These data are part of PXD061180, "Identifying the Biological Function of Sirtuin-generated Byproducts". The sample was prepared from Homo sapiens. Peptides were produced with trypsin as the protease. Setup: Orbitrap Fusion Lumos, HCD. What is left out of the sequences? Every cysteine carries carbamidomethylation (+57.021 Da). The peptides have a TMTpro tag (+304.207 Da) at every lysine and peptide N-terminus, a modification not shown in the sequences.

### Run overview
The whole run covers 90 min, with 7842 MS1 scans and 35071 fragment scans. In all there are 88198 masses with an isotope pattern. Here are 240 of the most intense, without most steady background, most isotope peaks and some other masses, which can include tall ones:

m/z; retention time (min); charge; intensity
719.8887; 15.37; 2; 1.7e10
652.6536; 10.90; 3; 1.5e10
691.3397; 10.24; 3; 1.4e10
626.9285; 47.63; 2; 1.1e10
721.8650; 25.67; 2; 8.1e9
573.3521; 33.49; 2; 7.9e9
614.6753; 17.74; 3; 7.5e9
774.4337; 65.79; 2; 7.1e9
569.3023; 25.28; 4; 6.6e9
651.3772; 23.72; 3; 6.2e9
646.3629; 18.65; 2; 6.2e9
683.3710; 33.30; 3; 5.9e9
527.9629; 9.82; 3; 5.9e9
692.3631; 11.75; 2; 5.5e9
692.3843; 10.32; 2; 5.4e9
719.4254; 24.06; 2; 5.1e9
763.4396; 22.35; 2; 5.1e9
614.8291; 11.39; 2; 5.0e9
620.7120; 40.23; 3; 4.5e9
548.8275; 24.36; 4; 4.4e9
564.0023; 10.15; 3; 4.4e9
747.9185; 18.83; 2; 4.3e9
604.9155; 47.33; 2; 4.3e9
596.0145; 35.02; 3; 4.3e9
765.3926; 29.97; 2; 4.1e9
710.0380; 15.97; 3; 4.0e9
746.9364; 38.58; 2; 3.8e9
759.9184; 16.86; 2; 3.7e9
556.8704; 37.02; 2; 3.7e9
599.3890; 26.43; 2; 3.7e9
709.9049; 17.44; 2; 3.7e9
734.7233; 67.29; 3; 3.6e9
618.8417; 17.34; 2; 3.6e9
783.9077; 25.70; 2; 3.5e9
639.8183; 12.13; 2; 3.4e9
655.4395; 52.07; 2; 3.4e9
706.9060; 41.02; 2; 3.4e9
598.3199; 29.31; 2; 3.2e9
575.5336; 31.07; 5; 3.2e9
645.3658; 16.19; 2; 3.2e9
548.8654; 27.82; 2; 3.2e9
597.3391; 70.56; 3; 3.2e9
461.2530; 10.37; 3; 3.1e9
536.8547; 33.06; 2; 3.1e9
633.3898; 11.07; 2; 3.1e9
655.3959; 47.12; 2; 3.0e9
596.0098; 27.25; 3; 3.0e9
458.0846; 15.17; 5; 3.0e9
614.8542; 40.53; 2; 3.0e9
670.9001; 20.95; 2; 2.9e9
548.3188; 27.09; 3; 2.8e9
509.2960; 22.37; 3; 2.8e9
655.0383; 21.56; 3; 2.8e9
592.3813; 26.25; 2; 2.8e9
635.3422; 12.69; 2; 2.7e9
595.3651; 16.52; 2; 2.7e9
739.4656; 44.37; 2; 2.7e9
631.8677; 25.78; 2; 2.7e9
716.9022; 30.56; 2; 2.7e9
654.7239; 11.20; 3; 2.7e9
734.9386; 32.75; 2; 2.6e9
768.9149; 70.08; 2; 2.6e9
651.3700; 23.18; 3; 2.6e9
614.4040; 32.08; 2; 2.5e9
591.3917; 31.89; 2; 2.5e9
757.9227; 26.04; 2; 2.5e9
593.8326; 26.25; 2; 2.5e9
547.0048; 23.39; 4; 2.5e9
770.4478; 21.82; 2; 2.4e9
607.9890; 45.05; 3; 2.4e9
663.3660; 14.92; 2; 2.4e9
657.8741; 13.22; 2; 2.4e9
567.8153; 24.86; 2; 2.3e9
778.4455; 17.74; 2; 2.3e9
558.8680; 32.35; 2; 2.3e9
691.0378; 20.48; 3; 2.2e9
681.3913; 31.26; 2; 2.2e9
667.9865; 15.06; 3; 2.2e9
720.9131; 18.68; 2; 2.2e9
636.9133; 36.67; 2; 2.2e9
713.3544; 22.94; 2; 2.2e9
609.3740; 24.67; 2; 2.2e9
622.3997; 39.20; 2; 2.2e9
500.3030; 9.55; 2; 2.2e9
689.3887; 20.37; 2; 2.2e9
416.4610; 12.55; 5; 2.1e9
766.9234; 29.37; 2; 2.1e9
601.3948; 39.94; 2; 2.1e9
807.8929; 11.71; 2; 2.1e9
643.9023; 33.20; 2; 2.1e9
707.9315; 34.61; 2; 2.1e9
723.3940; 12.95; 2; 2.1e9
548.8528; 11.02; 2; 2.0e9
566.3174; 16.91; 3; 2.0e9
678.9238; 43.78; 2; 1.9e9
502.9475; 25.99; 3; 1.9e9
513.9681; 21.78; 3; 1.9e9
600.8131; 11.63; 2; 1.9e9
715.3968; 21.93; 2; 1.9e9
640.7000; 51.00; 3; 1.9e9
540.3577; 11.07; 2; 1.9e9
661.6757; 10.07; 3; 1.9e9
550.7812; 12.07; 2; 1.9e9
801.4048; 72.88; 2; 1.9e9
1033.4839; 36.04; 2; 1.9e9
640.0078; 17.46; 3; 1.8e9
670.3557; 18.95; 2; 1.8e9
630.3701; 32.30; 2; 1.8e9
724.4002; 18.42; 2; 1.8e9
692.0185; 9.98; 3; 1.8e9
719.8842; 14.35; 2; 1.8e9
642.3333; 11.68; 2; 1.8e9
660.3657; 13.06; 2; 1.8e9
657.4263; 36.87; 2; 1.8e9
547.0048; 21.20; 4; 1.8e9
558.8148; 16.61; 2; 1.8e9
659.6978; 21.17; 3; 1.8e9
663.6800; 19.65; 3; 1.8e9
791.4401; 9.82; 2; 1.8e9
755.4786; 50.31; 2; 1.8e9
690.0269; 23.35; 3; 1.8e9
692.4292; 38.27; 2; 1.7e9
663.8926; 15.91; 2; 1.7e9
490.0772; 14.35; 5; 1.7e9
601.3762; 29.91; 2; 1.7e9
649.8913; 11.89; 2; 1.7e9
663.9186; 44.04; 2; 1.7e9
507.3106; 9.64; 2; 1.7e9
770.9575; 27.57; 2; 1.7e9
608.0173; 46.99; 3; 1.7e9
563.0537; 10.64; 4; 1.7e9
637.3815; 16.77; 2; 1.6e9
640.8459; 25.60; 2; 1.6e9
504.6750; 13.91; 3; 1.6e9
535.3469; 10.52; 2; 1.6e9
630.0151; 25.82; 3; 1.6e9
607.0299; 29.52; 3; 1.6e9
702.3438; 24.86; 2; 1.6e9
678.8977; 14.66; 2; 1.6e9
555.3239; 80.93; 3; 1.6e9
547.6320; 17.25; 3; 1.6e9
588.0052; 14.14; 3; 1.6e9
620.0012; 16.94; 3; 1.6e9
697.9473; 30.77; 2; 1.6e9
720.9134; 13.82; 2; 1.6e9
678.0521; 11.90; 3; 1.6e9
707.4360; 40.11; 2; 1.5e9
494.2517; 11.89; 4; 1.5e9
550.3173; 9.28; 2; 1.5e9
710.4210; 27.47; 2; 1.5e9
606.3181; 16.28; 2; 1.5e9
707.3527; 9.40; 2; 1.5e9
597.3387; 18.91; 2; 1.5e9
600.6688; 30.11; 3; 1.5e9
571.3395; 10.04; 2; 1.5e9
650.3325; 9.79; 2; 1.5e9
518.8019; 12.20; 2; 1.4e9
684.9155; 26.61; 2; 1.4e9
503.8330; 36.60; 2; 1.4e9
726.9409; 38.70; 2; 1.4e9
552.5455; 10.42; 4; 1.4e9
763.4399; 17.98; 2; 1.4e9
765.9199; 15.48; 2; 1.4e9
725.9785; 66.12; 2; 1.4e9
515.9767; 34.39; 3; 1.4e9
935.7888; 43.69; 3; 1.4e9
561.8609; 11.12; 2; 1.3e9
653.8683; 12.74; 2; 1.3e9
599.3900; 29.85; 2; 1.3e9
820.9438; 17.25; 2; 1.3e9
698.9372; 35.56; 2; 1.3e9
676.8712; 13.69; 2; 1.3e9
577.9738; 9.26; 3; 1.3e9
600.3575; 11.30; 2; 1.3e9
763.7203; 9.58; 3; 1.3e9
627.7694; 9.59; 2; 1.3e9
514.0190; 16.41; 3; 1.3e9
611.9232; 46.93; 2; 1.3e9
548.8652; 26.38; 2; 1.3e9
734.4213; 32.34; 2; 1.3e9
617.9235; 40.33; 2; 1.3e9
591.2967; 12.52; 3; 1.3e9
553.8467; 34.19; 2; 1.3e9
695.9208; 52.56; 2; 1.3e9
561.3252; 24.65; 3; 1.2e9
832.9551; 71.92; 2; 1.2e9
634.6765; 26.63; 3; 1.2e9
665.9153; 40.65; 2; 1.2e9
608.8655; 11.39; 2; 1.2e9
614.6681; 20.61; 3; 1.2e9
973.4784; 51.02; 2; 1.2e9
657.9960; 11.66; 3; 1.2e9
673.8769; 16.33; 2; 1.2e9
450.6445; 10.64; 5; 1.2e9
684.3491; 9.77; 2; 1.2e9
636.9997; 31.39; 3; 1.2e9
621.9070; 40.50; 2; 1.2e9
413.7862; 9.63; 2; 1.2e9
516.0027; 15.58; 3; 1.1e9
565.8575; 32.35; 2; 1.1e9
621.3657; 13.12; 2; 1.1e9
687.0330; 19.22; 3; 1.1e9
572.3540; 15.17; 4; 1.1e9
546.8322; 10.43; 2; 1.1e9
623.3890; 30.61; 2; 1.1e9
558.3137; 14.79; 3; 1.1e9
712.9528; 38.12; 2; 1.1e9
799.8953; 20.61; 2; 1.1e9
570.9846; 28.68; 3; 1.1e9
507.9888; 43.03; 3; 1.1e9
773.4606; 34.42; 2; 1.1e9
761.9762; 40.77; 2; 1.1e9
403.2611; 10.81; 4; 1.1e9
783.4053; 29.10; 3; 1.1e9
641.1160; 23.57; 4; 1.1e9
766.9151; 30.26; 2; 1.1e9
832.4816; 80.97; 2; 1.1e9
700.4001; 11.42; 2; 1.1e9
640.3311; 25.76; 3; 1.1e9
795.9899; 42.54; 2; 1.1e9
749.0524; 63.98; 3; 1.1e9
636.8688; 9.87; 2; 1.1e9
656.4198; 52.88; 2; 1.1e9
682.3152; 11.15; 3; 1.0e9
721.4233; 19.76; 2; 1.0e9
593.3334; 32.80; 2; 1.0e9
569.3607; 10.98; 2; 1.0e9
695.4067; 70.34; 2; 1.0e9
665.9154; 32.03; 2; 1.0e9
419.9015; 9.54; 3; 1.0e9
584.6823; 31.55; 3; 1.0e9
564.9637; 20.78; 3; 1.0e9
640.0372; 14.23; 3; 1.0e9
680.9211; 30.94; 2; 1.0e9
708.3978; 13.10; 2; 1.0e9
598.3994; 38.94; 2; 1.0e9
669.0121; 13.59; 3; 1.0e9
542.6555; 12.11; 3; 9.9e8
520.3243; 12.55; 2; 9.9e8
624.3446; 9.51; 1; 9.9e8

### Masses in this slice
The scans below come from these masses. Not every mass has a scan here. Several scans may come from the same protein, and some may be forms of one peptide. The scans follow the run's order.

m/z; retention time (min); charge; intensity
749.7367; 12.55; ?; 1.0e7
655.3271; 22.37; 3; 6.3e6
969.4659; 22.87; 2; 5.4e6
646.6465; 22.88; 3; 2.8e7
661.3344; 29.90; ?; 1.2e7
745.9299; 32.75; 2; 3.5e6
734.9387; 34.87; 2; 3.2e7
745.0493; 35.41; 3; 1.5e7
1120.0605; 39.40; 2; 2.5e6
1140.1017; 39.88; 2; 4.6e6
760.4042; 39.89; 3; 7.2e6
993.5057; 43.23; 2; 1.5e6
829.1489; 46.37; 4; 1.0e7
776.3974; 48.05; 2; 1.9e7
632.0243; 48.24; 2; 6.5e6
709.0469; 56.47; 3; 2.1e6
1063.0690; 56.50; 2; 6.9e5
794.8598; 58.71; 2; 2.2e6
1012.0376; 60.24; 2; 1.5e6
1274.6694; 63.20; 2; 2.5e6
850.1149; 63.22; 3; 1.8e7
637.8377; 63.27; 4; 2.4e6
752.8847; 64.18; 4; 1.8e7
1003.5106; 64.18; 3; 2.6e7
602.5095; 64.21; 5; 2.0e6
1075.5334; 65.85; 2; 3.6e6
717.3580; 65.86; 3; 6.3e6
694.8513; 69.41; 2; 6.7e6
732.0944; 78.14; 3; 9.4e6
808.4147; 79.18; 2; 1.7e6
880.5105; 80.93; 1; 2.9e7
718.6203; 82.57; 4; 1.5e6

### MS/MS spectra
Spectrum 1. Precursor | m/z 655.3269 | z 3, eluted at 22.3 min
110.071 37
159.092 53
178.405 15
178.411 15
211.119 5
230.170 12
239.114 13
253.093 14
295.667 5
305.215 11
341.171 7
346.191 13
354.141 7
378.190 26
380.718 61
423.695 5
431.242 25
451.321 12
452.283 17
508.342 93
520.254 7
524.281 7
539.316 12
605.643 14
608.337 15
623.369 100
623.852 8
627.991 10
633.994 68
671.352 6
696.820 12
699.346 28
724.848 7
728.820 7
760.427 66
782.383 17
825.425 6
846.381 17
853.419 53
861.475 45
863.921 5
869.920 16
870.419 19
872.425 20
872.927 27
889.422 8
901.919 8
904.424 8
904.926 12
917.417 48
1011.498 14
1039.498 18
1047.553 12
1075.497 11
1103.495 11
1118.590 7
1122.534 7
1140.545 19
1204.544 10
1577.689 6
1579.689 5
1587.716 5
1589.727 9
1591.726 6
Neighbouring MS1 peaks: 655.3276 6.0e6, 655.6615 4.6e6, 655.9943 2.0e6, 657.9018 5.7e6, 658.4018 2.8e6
Annotated peaks:
451.321: y1
508.342: y2
623.369: y3
760.427: y4
380.718: y4^2+
861.475: y5
431.242: y5^2+
1047.553: y6
524.281: y6^2+
1118.590: y7
452.283: b1
539.316: b2
699.346: b3
846.381: b4
917.417: b5
1103.495: b6
1204.544: b7
728.820: b9^2+
782.383: b4-64
853.419: b5-64
1039.498: b6-64
1140.545: b7-64
671.352: a3
889.422: a5
1075.497: a6
633.994: p-64^3+
211.119: TH-28 internal
239.114: TH internal
253.093: HD internal
354.141: THD internal
110.071: imm. H
159.092: imm. W
305.215: whole tag
Shortlist:
* FSCM(+15.99)AWTHDGK | firm, 99%

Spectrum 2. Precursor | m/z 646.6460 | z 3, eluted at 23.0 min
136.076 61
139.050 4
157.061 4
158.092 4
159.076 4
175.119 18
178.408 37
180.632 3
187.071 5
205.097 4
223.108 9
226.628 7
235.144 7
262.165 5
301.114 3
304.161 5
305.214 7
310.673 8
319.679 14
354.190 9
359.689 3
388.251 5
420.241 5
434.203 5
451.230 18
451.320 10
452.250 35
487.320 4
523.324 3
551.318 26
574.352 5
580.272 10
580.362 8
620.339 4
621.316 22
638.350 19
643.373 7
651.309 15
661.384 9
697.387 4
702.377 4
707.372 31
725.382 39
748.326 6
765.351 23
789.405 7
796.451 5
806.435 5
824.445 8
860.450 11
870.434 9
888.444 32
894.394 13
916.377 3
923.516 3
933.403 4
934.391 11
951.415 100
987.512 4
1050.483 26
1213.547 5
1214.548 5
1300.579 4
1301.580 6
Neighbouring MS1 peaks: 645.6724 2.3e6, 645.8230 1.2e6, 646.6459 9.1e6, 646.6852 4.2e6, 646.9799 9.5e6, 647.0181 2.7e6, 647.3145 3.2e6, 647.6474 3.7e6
Annotated peaks:
175.119: y1
304.161: y2
451.230: y3
580.272: y4
651.309: y5
765.351: y6
894.394: y7
951.415: y8
1050.483: y9
1213.547: y10
1300.579: y11
452.250: b1
551.318: b2
638.350: b3
725.382: b4
888.444: b5
987.512: b6
158.092: y1-17
434.203: y3-17
748.326: y6-17
933.403: y8-18
934.391: y8-17
487.320: b2-64
574.352: b3-64
620.339: b3-18
661.384: b4-64
707.372: b4-18
824.445: b5-64
870.434: b5-18
923.516: b6-64
523.324: a2
697.387: a4
860.450: a5
159.076: GE-28 internal
187.071: GE internal
301.114: GEN internal
136.076: imm. Y
305.214: whole tag
1214.548: y10 13C
1301.580: y11 13C
Shortlist:
* M(+15.99)VSSYVGENAEFER | firm, 99%

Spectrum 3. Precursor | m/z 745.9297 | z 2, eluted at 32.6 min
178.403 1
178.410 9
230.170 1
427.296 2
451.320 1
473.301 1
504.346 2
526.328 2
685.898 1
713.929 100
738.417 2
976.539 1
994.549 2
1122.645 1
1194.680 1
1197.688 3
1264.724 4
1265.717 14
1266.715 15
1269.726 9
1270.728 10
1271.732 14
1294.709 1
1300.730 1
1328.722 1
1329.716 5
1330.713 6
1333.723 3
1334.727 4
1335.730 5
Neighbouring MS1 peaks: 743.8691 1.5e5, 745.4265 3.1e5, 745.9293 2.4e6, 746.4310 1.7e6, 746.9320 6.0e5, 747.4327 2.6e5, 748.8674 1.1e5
Annotated peaks: none
Shortlist: not identified

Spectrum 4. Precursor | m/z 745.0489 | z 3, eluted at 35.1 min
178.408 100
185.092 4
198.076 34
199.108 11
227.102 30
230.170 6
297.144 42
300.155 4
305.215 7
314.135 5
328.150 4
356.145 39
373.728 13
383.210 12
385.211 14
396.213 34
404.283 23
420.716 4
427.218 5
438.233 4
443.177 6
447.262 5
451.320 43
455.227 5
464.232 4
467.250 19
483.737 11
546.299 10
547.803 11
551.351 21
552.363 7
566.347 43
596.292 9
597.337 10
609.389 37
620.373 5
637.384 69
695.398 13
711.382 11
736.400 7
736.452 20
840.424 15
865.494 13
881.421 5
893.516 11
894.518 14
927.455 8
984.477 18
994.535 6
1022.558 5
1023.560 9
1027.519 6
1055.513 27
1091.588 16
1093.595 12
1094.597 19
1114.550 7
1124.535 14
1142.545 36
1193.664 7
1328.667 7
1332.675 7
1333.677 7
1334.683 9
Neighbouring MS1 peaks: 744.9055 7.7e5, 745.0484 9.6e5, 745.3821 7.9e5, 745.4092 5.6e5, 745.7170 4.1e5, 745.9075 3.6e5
Annotated peaks:
451.320: y1
566.347: y2
637.384: y3
736.452: y4
865.494: y5
994.535: y6
1091.588: y7
546.299: y7^2+
404.283: b1
551.351: b2
711.382: b3
840.424: b4
927.455: b5
984.477: b6
1055.513: b7
1142.545: b8
1124.535: b8-18
1027.519: a7
1114.550: a8
300.155: EVA internal
314.135: SPE internal
356.145: PEE internal
443.177: SPEE internal
305.215: whole tag
Shortlist:
* VFCESGASPEEVADK | firm, 99%

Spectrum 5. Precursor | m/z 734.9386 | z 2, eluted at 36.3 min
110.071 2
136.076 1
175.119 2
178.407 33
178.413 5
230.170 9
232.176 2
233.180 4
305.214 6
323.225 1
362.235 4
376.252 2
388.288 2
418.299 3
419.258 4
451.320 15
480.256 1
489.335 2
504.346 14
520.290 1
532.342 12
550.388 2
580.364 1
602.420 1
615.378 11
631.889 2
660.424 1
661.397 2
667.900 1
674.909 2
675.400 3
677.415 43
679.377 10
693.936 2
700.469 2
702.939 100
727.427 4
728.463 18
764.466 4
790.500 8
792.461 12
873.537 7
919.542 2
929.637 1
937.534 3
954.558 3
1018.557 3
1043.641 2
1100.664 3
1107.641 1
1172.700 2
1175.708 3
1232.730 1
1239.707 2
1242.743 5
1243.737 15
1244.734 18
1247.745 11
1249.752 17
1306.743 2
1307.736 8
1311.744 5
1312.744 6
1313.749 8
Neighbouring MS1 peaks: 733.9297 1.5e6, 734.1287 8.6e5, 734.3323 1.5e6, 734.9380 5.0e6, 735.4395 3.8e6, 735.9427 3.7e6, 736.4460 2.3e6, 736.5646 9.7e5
Annotated peaks:
451.320: y1
580.364: y2
677.415: y3
790.500: y4
937.534: y5
1107.641: y7
362.235: b1
419.258: b2
532.342: b3
679.377: b4
792.461: b5
1018.557: b7
873.537: y5-64
1043.641: y7-64
615.378: b4-64
728.463: b5-64
954.558: b7-64
504.346: a3
764.466: a5
702.939: p-64^2+
305.214: whole tag
Shortlist:
* GGIM(+15.99)LPEK | firm, 99%

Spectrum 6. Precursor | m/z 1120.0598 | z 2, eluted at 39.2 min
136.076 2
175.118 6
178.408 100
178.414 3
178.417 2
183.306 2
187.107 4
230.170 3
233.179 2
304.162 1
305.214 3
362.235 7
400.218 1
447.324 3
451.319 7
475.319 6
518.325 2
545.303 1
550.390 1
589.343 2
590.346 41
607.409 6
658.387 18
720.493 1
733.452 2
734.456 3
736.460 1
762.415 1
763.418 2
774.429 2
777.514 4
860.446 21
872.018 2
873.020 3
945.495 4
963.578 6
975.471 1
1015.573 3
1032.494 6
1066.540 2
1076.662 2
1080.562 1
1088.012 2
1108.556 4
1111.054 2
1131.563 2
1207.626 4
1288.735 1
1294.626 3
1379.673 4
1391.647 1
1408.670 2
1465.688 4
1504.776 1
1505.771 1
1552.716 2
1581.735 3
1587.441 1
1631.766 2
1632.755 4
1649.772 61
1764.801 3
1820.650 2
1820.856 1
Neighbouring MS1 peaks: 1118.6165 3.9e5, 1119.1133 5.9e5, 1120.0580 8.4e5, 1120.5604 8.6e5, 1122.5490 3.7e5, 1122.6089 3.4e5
Annotated peaks:
175.118: y1
304.162: y2
545.303: y4
658.387: y5
860.446: y7
975.471: y8
1032.494: y9
1131.563: y10
1294.626: y11
1408.670: y12
1465.688: y13
1552.716: y14
1649.772: y15
1764.801: y16
362.235: b1
475.319: b2
590.346: b3
774.429: b5
945.495: b7
1108.556: b8
1207.626: b9
1379.673: b11
1581.735: b13
400.218: y3-17
1391.647: y12-17
1631.766: y15-18
1632.755: y15-17
447.324: a2
1080.562: a8
1111.054: p-18^2+
136.076: imm. Y
305.214: whole tag
Shortlist:
* GIDPSGNYVGDSDLQLER | firm, 99%

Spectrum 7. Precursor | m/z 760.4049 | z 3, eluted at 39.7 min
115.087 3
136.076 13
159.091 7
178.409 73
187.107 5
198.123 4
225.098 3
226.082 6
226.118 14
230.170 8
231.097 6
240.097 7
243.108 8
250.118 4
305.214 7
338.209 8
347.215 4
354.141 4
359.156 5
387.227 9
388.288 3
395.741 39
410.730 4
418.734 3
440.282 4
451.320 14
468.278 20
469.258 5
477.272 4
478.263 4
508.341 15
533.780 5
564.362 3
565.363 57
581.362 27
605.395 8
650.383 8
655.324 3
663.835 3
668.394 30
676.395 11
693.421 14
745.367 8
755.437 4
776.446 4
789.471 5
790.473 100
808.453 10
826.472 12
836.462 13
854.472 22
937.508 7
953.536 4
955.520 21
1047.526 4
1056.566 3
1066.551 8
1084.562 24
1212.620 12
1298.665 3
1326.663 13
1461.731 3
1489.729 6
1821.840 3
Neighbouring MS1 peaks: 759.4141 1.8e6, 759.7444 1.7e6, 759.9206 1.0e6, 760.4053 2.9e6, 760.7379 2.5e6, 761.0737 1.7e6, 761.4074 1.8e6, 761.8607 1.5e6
Annotated peaks:
451.320: y1
508.341: y2
565.363: y3
693.421: y4
347.215: y4^2+
790.473: y5
395.741: y5^2+
953.536: y6
477.272: y6^2+
468.278: b1
581.362: b2
668.394: b3
854.472: b4
955.520: b5
1084.562: b6
1212.620: b7
1326.663: b8
1489.729: b9
676.395: y4-17
387.227: y5-17^2+
650.383: b3-18
836.462: b4-18
937.508: b5-18
1066.551: b6-18
440.282: a1
1056.566: a6
1298.665: a8
1461.731: a9
198.123: PQ-28 internal
226.118: PQ internal
231.097: TE internal
243.108: QN internal
359.156: TEQ internal
136.076: imm. Y
159.091: imm. W
305.214: whole tag
Shortlist:
* YISWTEQNYPQGGK | firm, 99%

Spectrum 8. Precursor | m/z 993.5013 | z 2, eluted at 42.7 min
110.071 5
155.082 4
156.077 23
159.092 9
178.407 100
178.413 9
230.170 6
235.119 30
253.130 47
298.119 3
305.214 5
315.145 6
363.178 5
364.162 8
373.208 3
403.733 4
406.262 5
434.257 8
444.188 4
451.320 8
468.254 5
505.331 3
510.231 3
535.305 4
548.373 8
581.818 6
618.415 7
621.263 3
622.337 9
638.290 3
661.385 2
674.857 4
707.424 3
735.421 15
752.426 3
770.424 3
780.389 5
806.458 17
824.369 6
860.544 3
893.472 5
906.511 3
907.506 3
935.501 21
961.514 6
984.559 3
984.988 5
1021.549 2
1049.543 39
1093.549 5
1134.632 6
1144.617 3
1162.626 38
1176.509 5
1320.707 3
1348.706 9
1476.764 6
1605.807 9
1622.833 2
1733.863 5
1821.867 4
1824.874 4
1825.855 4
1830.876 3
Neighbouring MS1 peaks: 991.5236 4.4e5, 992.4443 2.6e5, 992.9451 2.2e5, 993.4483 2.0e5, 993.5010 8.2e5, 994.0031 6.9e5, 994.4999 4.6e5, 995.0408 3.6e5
Annotated peaks:
156.077: y1
253.130: y2
510.231: y4
638.290: y5
824.369: y6
434.257: b1
535.305: b2
622.337: b3
735.421: b4
806.458: b5
935.501: b6
1049.543: b7
1162.626: b8
1348.706: b9
1476.764: b10
1605.807: b11
1733.863: b12
235.119: y2-18
363.178: y3-18
364.162: y3-17
621.263: y5-17
1144.617: b8-18
406.262: a1
707.424: a4
907.506: a6
1021.549: a7
1134.632: a8
1320.707: a9
984.988: p-17^2+
315.145: WQ internal
373.208: TSLA internal
444.188: WQE internal
110.071: imm. H
159.092: imm. W
305.214: whole tag
Shortlist:
* ETSLAENIWQEQPH | firm, 99%

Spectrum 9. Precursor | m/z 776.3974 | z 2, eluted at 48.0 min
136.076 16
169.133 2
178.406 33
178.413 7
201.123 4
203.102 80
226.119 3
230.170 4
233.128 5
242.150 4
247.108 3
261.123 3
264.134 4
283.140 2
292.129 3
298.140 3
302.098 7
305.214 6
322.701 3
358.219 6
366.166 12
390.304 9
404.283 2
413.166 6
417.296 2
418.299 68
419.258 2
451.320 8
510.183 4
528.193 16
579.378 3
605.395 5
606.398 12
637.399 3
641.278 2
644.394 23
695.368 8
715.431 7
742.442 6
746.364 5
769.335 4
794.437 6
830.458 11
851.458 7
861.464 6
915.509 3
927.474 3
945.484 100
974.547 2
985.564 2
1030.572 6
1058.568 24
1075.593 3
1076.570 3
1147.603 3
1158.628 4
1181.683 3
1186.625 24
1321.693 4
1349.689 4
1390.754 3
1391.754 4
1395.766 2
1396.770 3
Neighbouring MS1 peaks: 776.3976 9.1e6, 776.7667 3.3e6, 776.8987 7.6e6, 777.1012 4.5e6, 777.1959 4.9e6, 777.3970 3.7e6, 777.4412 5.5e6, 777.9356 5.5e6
Annotated peaks:
203.102: y2
366.166: y3
418.299: b1
644.394: b3
715.431: b4
830.458: b5
945.484: b6
1058.568: b7
1186.625: b8
1349.689: b9
927.474: b6-18
390.304: a1
1030.572: a7
1158.628: a8
1321.693: a9
233.128: YP-28 internal
242.150: IQ internal
261.123: YP internal
264.134: QY-28 internal
292.129: QY internal
298.140: PEA internal
302.098: ADD internal
413.166: PEAD internal
528.193: PEADD internal
641.278: PEADDI internal
136.076: imm. Y
305.214: whole tag
Shortlist:
* LPEADDIQYPS | firm, 99%

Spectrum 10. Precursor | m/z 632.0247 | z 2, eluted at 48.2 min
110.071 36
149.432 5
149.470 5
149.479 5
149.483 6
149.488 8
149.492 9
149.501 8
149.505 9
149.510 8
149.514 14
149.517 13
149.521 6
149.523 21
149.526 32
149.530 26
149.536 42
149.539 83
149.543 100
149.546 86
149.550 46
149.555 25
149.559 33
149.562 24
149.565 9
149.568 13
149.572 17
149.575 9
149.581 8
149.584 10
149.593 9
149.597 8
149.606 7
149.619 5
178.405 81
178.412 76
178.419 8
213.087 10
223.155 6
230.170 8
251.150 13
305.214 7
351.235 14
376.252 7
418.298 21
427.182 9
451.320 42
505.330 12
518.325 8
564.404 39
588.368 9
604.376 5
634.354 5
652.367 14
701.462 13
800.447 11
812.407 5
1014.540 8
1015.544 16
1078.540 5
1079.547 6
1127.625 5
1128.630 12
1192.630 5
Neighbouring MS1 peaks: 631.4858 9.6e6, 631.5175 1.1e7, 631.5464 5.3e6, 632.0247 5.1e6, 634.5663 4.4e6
Annotated peaks: none
Shortlist: no peptide assigned

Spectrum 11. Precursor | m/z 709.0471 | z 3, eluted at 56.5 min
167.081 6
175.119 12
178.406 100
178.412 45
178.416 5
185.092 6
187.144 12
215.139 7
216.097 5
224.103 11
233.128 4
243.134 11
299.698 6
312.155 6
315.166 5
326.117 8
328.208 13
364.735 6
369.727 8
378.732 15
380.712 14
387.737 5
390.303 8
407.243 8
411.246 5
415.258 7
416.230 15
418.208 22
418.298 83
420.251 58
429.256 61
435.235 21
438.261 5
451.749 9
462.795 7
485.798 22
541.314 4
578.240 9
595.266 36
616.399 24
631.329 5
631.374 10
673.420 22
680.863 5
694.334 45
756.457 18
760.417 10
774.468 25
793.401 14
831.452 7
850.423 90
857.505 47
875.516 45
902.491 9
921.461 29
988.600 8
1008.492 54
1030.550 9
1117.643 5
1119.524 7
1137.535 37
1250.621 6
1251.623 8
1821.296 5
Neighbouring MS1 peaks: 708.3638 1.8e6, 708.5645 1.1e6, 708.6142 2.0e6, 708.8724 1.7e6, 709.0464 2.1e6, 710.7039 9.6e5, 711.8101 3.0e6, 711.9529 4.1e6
Annotated peaks:
175.119: y1
435.235: y3
595.266: y4
694.334: y5
793.401: y6
850.423: y7
921.461: y8
1008.492: y9
1137.535: y10
1250.621: y11
418.298: b1
616.399: b3
673.420: b4
774.468: b5
875.516: b6
988.600: b7
1117.643: b8
418.208: y3-17
578.240: y4-17
1119.524: y10-18
756.457: b5-18
857.505: b6-18
390.303: a1
187.144: TL-28 internal
215.139: TL internal
216.097: SAG internal
243.134: LE internal
315.166: SAGV internal
1251.623: y11 13C
Shortlist:
* LPTGTTLESAGVVCPYR | firm, 99%

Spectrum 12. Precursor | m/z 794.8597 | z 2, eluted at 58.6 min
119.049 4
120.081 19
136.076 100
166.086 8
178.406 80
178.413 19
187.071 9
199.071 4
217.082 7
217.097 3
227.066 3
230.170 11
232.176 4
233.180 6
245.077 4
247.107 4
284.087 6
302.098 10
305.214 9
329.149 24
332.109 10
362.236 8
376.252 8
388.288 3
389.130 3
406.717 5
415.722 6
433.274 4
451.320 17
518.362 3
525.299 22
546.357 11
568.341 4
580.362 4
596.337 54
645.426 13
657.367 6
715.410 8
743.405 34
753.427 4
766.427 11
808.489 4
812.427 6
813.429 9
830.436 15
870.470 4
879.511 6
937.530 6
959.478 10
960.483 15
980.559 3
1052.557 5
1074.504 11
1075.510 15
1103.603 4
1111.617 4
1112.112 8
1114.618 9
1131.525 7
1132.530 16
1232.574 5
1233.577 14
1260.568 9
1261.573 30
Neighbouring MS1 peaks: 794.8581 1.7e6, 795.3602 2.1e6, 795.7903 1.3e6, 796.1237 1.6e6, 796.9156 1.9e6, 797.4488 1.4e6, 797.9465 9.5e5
Annotated peaks:
166.086: y1
329.149: y2
362.236: b1
525.299: b2
596.337: b3
743.405: b4
830.436: b5
959.478: b6
1074.504: b7
1131.525: b8
1260.568: b9
812.427: b5-18
568.341: a3
715.410: a4
1232.574: a9
187.071: GE internal
199.071: SE-18 internal
217.082: SE internal
227.066: ED-18 internal
245.077: ED internal
284.087: EDG-18 internal
302.098: EDG internal
332.109: SED internal
389.130: SEDG internal
120.081: imm. F
136.076: imm. Y
305.214: whole tag
1075.510: b7 13C
Shortlist:
* GYAFSEDGEYF | firm, 99%

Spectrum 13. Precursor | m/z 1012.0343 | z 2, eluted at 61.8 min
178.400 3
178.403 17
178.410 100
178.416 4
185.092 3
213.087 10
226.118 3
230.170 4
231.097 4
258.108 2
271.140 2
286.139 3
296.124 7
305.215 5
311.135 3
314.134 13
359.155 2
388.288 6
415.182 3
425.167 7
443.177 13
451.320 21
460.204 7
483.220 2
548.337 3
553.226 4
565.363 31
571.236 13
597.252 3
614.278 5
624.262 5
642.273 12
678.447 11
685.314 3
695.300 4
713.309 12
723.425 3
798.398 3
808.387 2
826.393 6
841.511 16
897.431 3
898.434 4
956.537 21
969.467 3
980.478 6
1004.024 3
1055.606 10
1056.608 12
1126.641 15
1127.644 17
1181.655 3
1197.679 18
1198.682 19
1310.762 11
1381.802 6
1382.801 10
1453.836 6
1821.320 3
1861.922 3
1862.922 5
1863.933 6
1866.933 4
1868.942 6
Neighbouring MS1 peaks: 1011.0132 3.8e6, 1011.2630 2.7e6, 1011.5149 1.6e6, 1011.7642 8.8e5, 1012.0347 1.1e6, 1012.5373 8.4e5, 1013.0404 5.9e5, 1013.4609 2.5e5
Annotated peaks: none
Shortlist: no confident match

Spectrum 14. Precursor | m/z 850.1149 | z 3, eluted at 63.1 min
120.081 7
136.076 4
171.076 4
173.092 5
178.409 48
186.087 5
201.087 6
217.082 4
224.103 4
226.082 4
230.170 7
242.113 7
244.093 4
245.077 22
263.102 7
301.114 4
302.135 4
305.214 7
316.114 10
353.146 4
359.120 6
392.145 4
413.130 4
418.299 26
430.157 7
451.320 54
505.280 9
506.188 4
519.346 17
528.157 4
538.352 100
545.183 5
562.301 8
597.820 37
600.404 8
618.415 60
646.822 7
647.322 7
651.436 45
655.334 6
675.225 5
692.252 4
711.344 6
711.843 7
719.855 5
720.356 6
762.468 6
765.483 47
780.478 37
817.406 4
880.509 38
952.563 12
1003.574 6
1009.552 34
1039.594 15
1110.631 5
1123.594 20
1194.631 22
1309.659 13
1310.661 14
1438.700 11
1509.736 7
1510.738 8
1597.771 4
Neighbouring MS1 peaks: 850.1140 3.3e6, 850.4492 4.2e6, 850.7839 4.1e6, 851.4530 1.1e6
Annotated peaks:
451.320: y1
538.352: y2
651.436: y3
780.478: y4
952.563: y6
1039.594: y7
1110.631: y8
418.299: b1
519.346: b2
618.415: b3
765.483: b4
880.509: b5
1009.552: b6
1123.594: b7
1194.631: b8
1309.659: b9
1438.700: b10
1509.736: b11
762.468: y4-18
600.404: b3-18
173.092: TA internal
186.087: NA internal
201.087: EA internal
217.082: DE-28 internal
226.082: EN-18 internal
244.093: EN internal
245.077: DE internal
263.102: FD internal
301.114: NAD internal
302.135: TAE internal
316.114: ADE internal
359.120: DEN internal
392.145: FDE internal
430.157: DENA internal
506.188: FDEN internal
120.081: imm. F
305.214: whole tag
1310.661: b9 13C
1510.738: b11 13C
Shortlist:
* ITVFDENADEASTAELSK | firm, 99%

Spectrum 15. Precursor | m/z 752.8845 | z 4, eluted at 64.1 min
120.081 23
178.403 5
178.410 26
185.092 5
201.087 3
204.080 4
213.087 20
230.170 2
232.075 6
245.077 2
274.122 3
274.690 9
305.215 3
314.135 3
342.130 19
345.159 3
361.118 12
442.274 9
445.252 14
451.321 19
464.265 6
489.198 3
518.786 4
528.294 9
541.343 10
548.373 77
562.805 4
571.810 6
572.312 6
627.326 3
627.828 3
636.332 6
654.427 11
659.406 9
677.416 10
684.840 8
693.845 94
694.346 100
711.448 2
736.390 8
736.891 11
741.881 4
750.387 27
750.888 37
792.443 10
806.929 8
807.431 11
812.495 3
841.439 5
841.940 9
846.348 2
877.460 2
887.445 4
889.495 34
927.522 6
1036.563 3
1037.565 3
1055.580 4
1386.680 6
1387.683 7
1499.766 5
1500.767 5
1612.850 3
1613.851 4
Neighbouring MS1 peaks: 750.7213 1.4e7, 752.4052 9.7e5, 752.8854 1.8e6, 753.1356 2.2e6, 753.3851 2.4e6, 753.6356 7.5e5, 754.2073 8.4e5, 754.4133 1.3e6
Annotated peaks:
451.321: y1
548.373: y2
274.690: y2^2+
677.416: y3
792.443: y4
889.495: y5
445.252: y5^2+
1036.563: y6
518.786: y6^2+
442.274: b1
541.343: b2
654.427: b3
711.448: b4
812.495: b5
927.522: b6
464.265: b6^2+
1055.580: b7
528.294: b7^2+
571.810: b8^2+
636.332: b9^2+
1386.680: b10
693.845: b10^2+
1499.766: b11
750.387: b11^2+
1612.850: b12
806.929: b12^2+
659.406: y3-18
1037.565: b7-18
562.805: b8-18^2+
627.326: b9-18^2+
684.840: b10-18^2+
185.092: PD-28 internal
201.087: AE internal
204.080: CA-28 internal
213.087: PD internal
232.075: CA internal
245.077: ED internal
274.122: LC internal
342.130: PDE internal
345.159: LCA internal
361.118: CAE internal
489.198: EFPD internal
120.081: imm. F
305.215: whole tag
572.312: b8^2+ 13C
627.828: b9-18^2+ 13C
694.346: b10^2+ 13C
750.888: b11^2+ 13C
807.431: b12^2+ 13C
1387.683: b10 13C
1500.767: b11 13C
1613.851: b12 13C
Shortlist:
* HVLGTDQSEDILCAEFPDEPK | firm, 99%

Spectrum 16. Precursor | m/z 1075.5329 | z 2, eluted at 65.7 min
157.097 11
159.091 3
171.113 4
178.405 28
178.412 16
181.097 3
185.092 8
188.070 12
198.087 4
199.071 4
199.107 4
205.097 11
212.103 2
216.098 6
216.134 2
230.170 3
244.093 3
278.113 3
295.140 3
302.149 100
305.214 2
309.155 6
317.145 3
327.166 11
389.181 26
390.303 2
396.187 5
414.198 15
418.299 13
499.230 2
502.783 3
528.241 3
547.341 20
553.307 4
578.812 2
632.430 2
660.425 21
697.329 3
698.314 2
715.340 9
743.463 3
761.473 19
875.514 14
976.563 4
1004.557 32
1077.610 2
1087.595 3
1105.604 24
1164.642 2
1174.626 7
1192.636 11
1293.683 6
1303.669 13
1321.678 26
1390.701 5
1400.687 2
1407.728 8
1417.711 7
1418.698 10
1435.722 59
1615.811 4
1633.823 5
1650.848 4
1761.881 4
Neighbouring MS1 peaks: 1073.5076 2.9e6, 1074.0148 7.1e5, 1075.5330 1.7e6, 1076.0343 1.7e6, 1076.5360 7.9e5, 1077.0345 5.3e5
Annotated peaks:
205.097: y1
302.149: y2
389.181: y3
715.340: y6
418.299: b1
547.341: b2
660.425: b3
761.473: b4
875.514: b5
1004.557: b6
1105.604: b7
1192.636: b8
1321.678: b9
1435.722: b10
1633.823: b12
1761.881: b13
499.230: y4-18
697.329: y6-18
698.314: y6-17
743.463: b4-18
1087.595: b7-18
1174.626: b8-18
1303.669: b9-18
1417.711: b10-18
1418.698: b10-17
1615.811: b12-18
390.303: a1
632.430: a3
976.563: a6
1077.610: a7
1164.642: a8
1293.683: a9
1407.728: a10
157.097: SP-28 internal
171.113: PT-28 internal
181.097: PT-18 internal
185.092: SP internal
198.087: TN-18 internal
199.107: PT internal
212.103: NP internal
216.098: TN internal
244.093: NE internal
309.155: PTQ-18 internal
317.145: TQS internal
327.166: PTQ internal
414.198: PTQS internal
159.091: imm. W
305.214: whole tag
Shortlist:
* LELTNETSENPTQSPW | firm, 99%

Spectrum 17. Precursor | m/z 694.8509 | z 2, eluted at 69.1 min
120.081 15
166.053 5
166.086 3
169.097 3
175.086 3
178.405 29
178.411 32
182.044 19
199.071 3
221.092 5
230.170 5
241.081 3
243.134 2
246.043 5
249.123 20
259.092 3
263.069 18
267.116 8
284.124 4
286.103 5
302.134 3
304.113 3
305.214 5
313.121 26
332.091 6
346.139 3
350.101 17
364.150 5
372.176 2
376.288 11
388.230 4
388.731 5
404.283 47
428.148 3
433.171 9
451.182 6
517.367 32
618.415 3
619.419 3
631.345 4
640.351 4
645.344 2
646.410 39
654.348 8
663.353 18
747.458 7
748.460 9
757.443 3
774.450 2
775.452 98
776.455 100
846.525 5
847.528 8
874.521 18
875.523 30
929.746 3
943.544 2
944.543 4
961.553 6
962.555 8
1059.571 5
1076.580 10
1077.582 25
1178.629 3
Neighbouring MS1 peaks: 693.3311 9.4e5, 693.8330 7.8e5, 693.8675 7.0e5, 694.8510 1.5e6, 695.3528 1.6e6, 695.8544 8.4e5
Annotated peaks:
166.086: y1
313.121: y2
428.148: y3
404.283: b1
517.367: b2
646.410: b3
775.452: b4
874.521: b5
961.553: b6
1076.580: b7
249.123: y2-64
364.150: y3-64
451.182: y4-64
757.443: b4-18
943.544: b6-18
376.288: a1
618.415: a3
747.458: a4
846.525: a5
284.124: VSD-18 internal
302.134: VSD internal
332.091: SDM(+15.99)-18 internal
350.101: SDM(+15.99) internal
372.176: IEE internal
120.081: imm. F
305.214: whole tag
Shortlist:
* VIEEVSDM(+15.99)F | firm, 99%

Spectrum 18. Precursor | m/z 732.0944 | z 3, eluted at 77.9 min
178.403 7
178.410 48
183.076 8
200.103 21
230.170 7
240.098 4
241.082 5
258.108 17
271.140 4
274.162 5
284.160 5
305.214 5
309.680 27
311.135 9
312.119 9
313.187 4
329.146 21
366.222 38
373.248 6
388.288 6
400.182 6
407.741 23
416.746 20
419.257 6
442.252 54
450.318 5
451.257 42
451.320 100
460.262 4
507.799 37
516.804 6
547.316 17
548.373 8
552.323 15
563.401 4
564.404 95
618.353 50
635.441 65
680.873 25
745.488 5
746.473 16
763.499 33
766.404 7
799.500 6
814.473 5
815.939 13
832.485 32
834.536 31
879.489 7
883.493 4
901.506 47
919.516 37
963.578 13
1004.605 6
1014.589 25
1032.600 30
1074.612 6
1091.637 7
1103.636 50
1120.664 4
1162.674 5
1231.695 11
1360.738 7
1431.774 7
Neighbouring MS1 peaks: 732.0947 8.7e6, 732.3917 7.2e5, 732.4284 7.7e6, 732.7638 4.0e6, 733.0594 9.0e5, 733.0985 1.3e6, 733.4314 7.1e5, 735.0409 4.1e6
Annotated peaks:
451.320: y1
564.404: y2
635.441: y3
763.499: y4
834.536: y5
963.578: y6
1091.637: y7
1162.674: y8
419.257: b1
547.316: b2
618.353: b3
832.485: b5
919.516: b6
1032.600: b7
1103.636: b8
1231.695: b9
1360.738: b10
1431.774: b11
745.488: y4-18
746.473: y4-17
1074.612: y7-17
814.473: b5-18
901.506: b6-18
1014.589: b7-18
1004.605: a7
200.103: QA internal
240.098: QE-18 internal
258.108: QE internal
271.140: AQA internal
311.135: AQE-18 internal
313.187: QAL internal
329.146: AQE internal
400.182: AQEA internal
305.214: whole tag
Shortlist:
* NQALTSLAQEAQALK | firm, 99%

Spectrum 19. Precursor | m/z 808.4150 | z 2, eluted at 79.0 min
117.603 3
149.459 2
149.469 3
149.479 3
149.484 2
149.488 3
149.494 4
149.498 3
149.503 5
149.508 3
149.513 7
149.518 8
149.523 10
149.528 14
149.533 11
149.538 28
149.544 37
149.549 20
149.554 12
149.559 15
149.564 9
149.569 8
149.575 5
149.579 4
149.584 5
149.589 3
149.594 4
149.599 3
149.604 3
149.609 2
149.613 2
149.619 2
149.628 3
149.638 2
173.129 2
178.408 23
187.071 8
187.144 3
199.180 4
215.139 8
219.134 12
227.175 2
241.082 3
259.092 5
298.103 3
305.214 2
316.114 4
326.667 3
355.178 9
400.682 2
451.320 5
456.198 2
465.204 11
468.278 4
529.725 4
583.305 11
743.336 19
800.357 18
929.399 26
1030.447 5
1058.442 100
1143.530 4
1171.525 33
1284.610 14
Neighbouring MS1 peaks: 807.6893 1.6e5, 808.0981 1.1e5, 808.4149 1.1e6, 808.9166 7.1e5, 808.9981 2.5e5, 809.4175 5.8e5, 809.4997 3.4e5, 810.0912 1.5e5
Annotated peaks:
219.134: y2
468.278: b1
583.305: b2
743.336: b3
800.357: b4
929.399: b5
1058.442: b6
1171.525: b7
1284.610: b8
1030.447: a6
1143.530: a7
298.103: GEE-18 internal
316.114: GEE internal
305.214: whole tag
Shortlist:
* YDCGEEILITV | firm, 99%

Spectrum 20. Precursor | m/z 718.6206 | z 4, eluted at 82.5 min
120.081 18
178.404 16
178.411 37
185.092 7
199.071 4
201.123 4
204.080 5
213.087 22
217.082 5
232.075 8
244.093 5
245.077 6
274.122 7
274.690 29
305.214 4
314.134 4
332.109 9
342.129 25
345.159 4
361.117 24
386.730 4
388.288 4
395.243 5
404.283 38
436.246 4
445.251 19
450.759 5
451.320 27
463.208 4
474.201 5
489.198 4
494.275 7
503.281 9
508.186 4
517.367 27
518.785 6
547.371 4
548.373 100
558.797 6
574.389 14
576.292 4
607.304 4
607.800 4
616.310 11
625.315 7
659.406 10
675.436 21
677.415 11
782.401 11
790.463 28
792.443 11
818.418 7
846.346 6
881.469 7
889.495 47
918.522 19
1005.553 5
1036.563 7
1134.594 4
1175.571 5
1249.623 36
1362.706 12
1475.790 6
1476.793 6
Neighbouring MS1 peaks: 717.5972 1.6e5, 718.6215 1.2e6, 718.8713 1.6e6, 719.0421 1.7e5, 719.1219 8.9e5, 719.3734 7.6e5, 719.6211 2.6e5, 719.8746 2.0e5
Relative to scan 15, this peptide measures about 137.06 Da lighter. Shared peaks include scan 15's y2, y2^2+, y3, y4, y5, y5^2+, y6 and y6^2+. Moved by the same mass: that scan's b2 to 404.283 (b1 here), b3 to 517.367 (b2 here), b4 to 574.389 (b3 here), b5 to 675.436 (b4 here), b6 to 790.463 (b5 here).
Annotated peaks:
451.320: y1
548.373: y2
274.690: y2^2+
677.415: y3
792.443: y4
889.495: y5
445.251: y5^2+
1036.563: y6
518.785: y6^2+
404.283: b1
517.367: b2
574.389: b3
675.436: b4
790.463: b5
918.522: b6
1005.553: b7
1134.594: b8
1249.623: b9
1362.706: b10
1475.790: b11
659.406: y3-18
436.246: y5-18^2+
185.092: PD-28 internal
199.071: TD-18 internal
204.080: CA-28 internal
213.087: PD internal
217.082: TD internal
232.075: CA internal
244.093: DQ internal
245.077: ED internal
274.122: LC internal
332.109: SED internal
342.129: PDE internal
345.159: LCA internal
361.117: CAE internal
474.201: LCAE internal
489.198: EFPD internal
508.186: CAEF internal
120.081: imm. F
305.214: whole tag
1476.793: b11 13C
Shortlist:
* VLGTDQSEDILCAEFPDEPK | firm, 99%

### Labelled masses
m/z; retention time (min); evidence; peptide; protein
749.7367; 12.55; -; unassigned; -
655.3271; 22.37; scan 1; FSCM(+15.99)AWTHDGK; PREP
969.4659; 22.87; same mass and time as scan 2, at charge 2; M(+15.99)VSSYVGENAEFER; OXCT1
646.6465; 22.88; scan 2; M(+15.99)VSSYVGENAEFER; OXCT1
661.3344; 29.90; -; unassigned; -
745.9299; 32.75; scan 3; unassigned; -
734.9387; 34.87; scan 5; GGIM(+15.99)LPEK; HSPE1
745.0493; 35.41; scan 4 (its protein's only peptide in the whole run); VFCESGASPEEVADK; THNSL1 (rests on one peptide)
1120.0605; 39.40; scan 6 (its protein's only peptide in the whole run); GIDPSGNYVGDSDLQLER; TUBB3 (rests on one peptide)
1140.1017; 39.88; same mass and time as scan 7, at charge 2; YISWTEQNYPQGGK; BUB1B
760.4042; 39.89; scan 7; YISWTEQNYPQGGK; BUB1B
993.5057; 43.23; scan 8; ETSLAENIWQEQPH; BUB1B
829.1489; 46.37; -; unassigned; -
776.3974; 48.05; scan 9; LPEADDIQYPS; PREP
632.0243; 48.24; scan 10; unassigned; -
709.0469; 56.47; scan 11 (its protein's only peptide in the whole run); LPTGTTLESAGVVCPYR; POLG (rests on one peptide)
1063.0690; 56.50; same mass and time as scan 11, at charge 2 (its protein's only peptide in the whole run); LPTGTTLESAGVVCPYR; POLG (rests on one peptide)
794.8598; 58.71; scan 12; GYAFSEDGEYF; PREP
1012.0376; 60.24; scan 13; unassigned; -
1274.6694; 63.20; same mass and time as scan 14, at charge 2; ITVFDENADEASTAELSK; BUB1B
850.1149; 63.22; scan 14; ITVFDENADEASTAELSK; BUB1B
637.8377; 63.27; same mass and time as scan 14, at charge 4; ITVFDENADEASTAELSK; BUB1B
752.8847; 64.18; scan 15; HVLGTDQSEDILCAEFPDEPK; PREP
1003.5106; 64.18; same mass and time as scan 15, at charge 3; HVLGTDQSEDILCAEFPDEPK; PREP
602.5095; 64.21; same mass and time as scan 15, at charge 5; HVLGTDQSEDILCAEFPDEPK; PREP
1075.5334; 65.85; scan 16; LELTNETSENPTQSPW; BUB1B
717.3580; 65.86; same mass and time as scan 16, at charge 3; LELTNETSENPTQSPW; BUB1B
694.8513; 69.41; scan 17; VIEEVSDM(+15.99)F; PREP
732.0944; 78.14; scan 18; NQALTSLAQEAQALK; HOOK2
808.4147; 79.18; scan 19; YDCGEEILITV; EIF5A (or a close relative)
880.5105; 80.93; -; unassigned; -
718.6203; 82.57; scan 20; VLGTDQSEDILCAEFPDEPK; PREP

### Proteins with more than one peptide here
- Scans 1, 9, 12, 15, 17 and 20: 6 peptides of Prolyl endopeptidase (PREP, P48147). These scans cover residues 129-139, 173-183, 213-233, 622-632 and 689-697 of its 710 residues.
- Scans 7, 8, 14 and 16: 4 peptides of Mitotic checkpoint serine/threonine-protein kinase BUB1 beta (BUB1B, O60566). These scans cover residues 81-94, 272-289, 507-520 and 707-722 of its 1050 residues.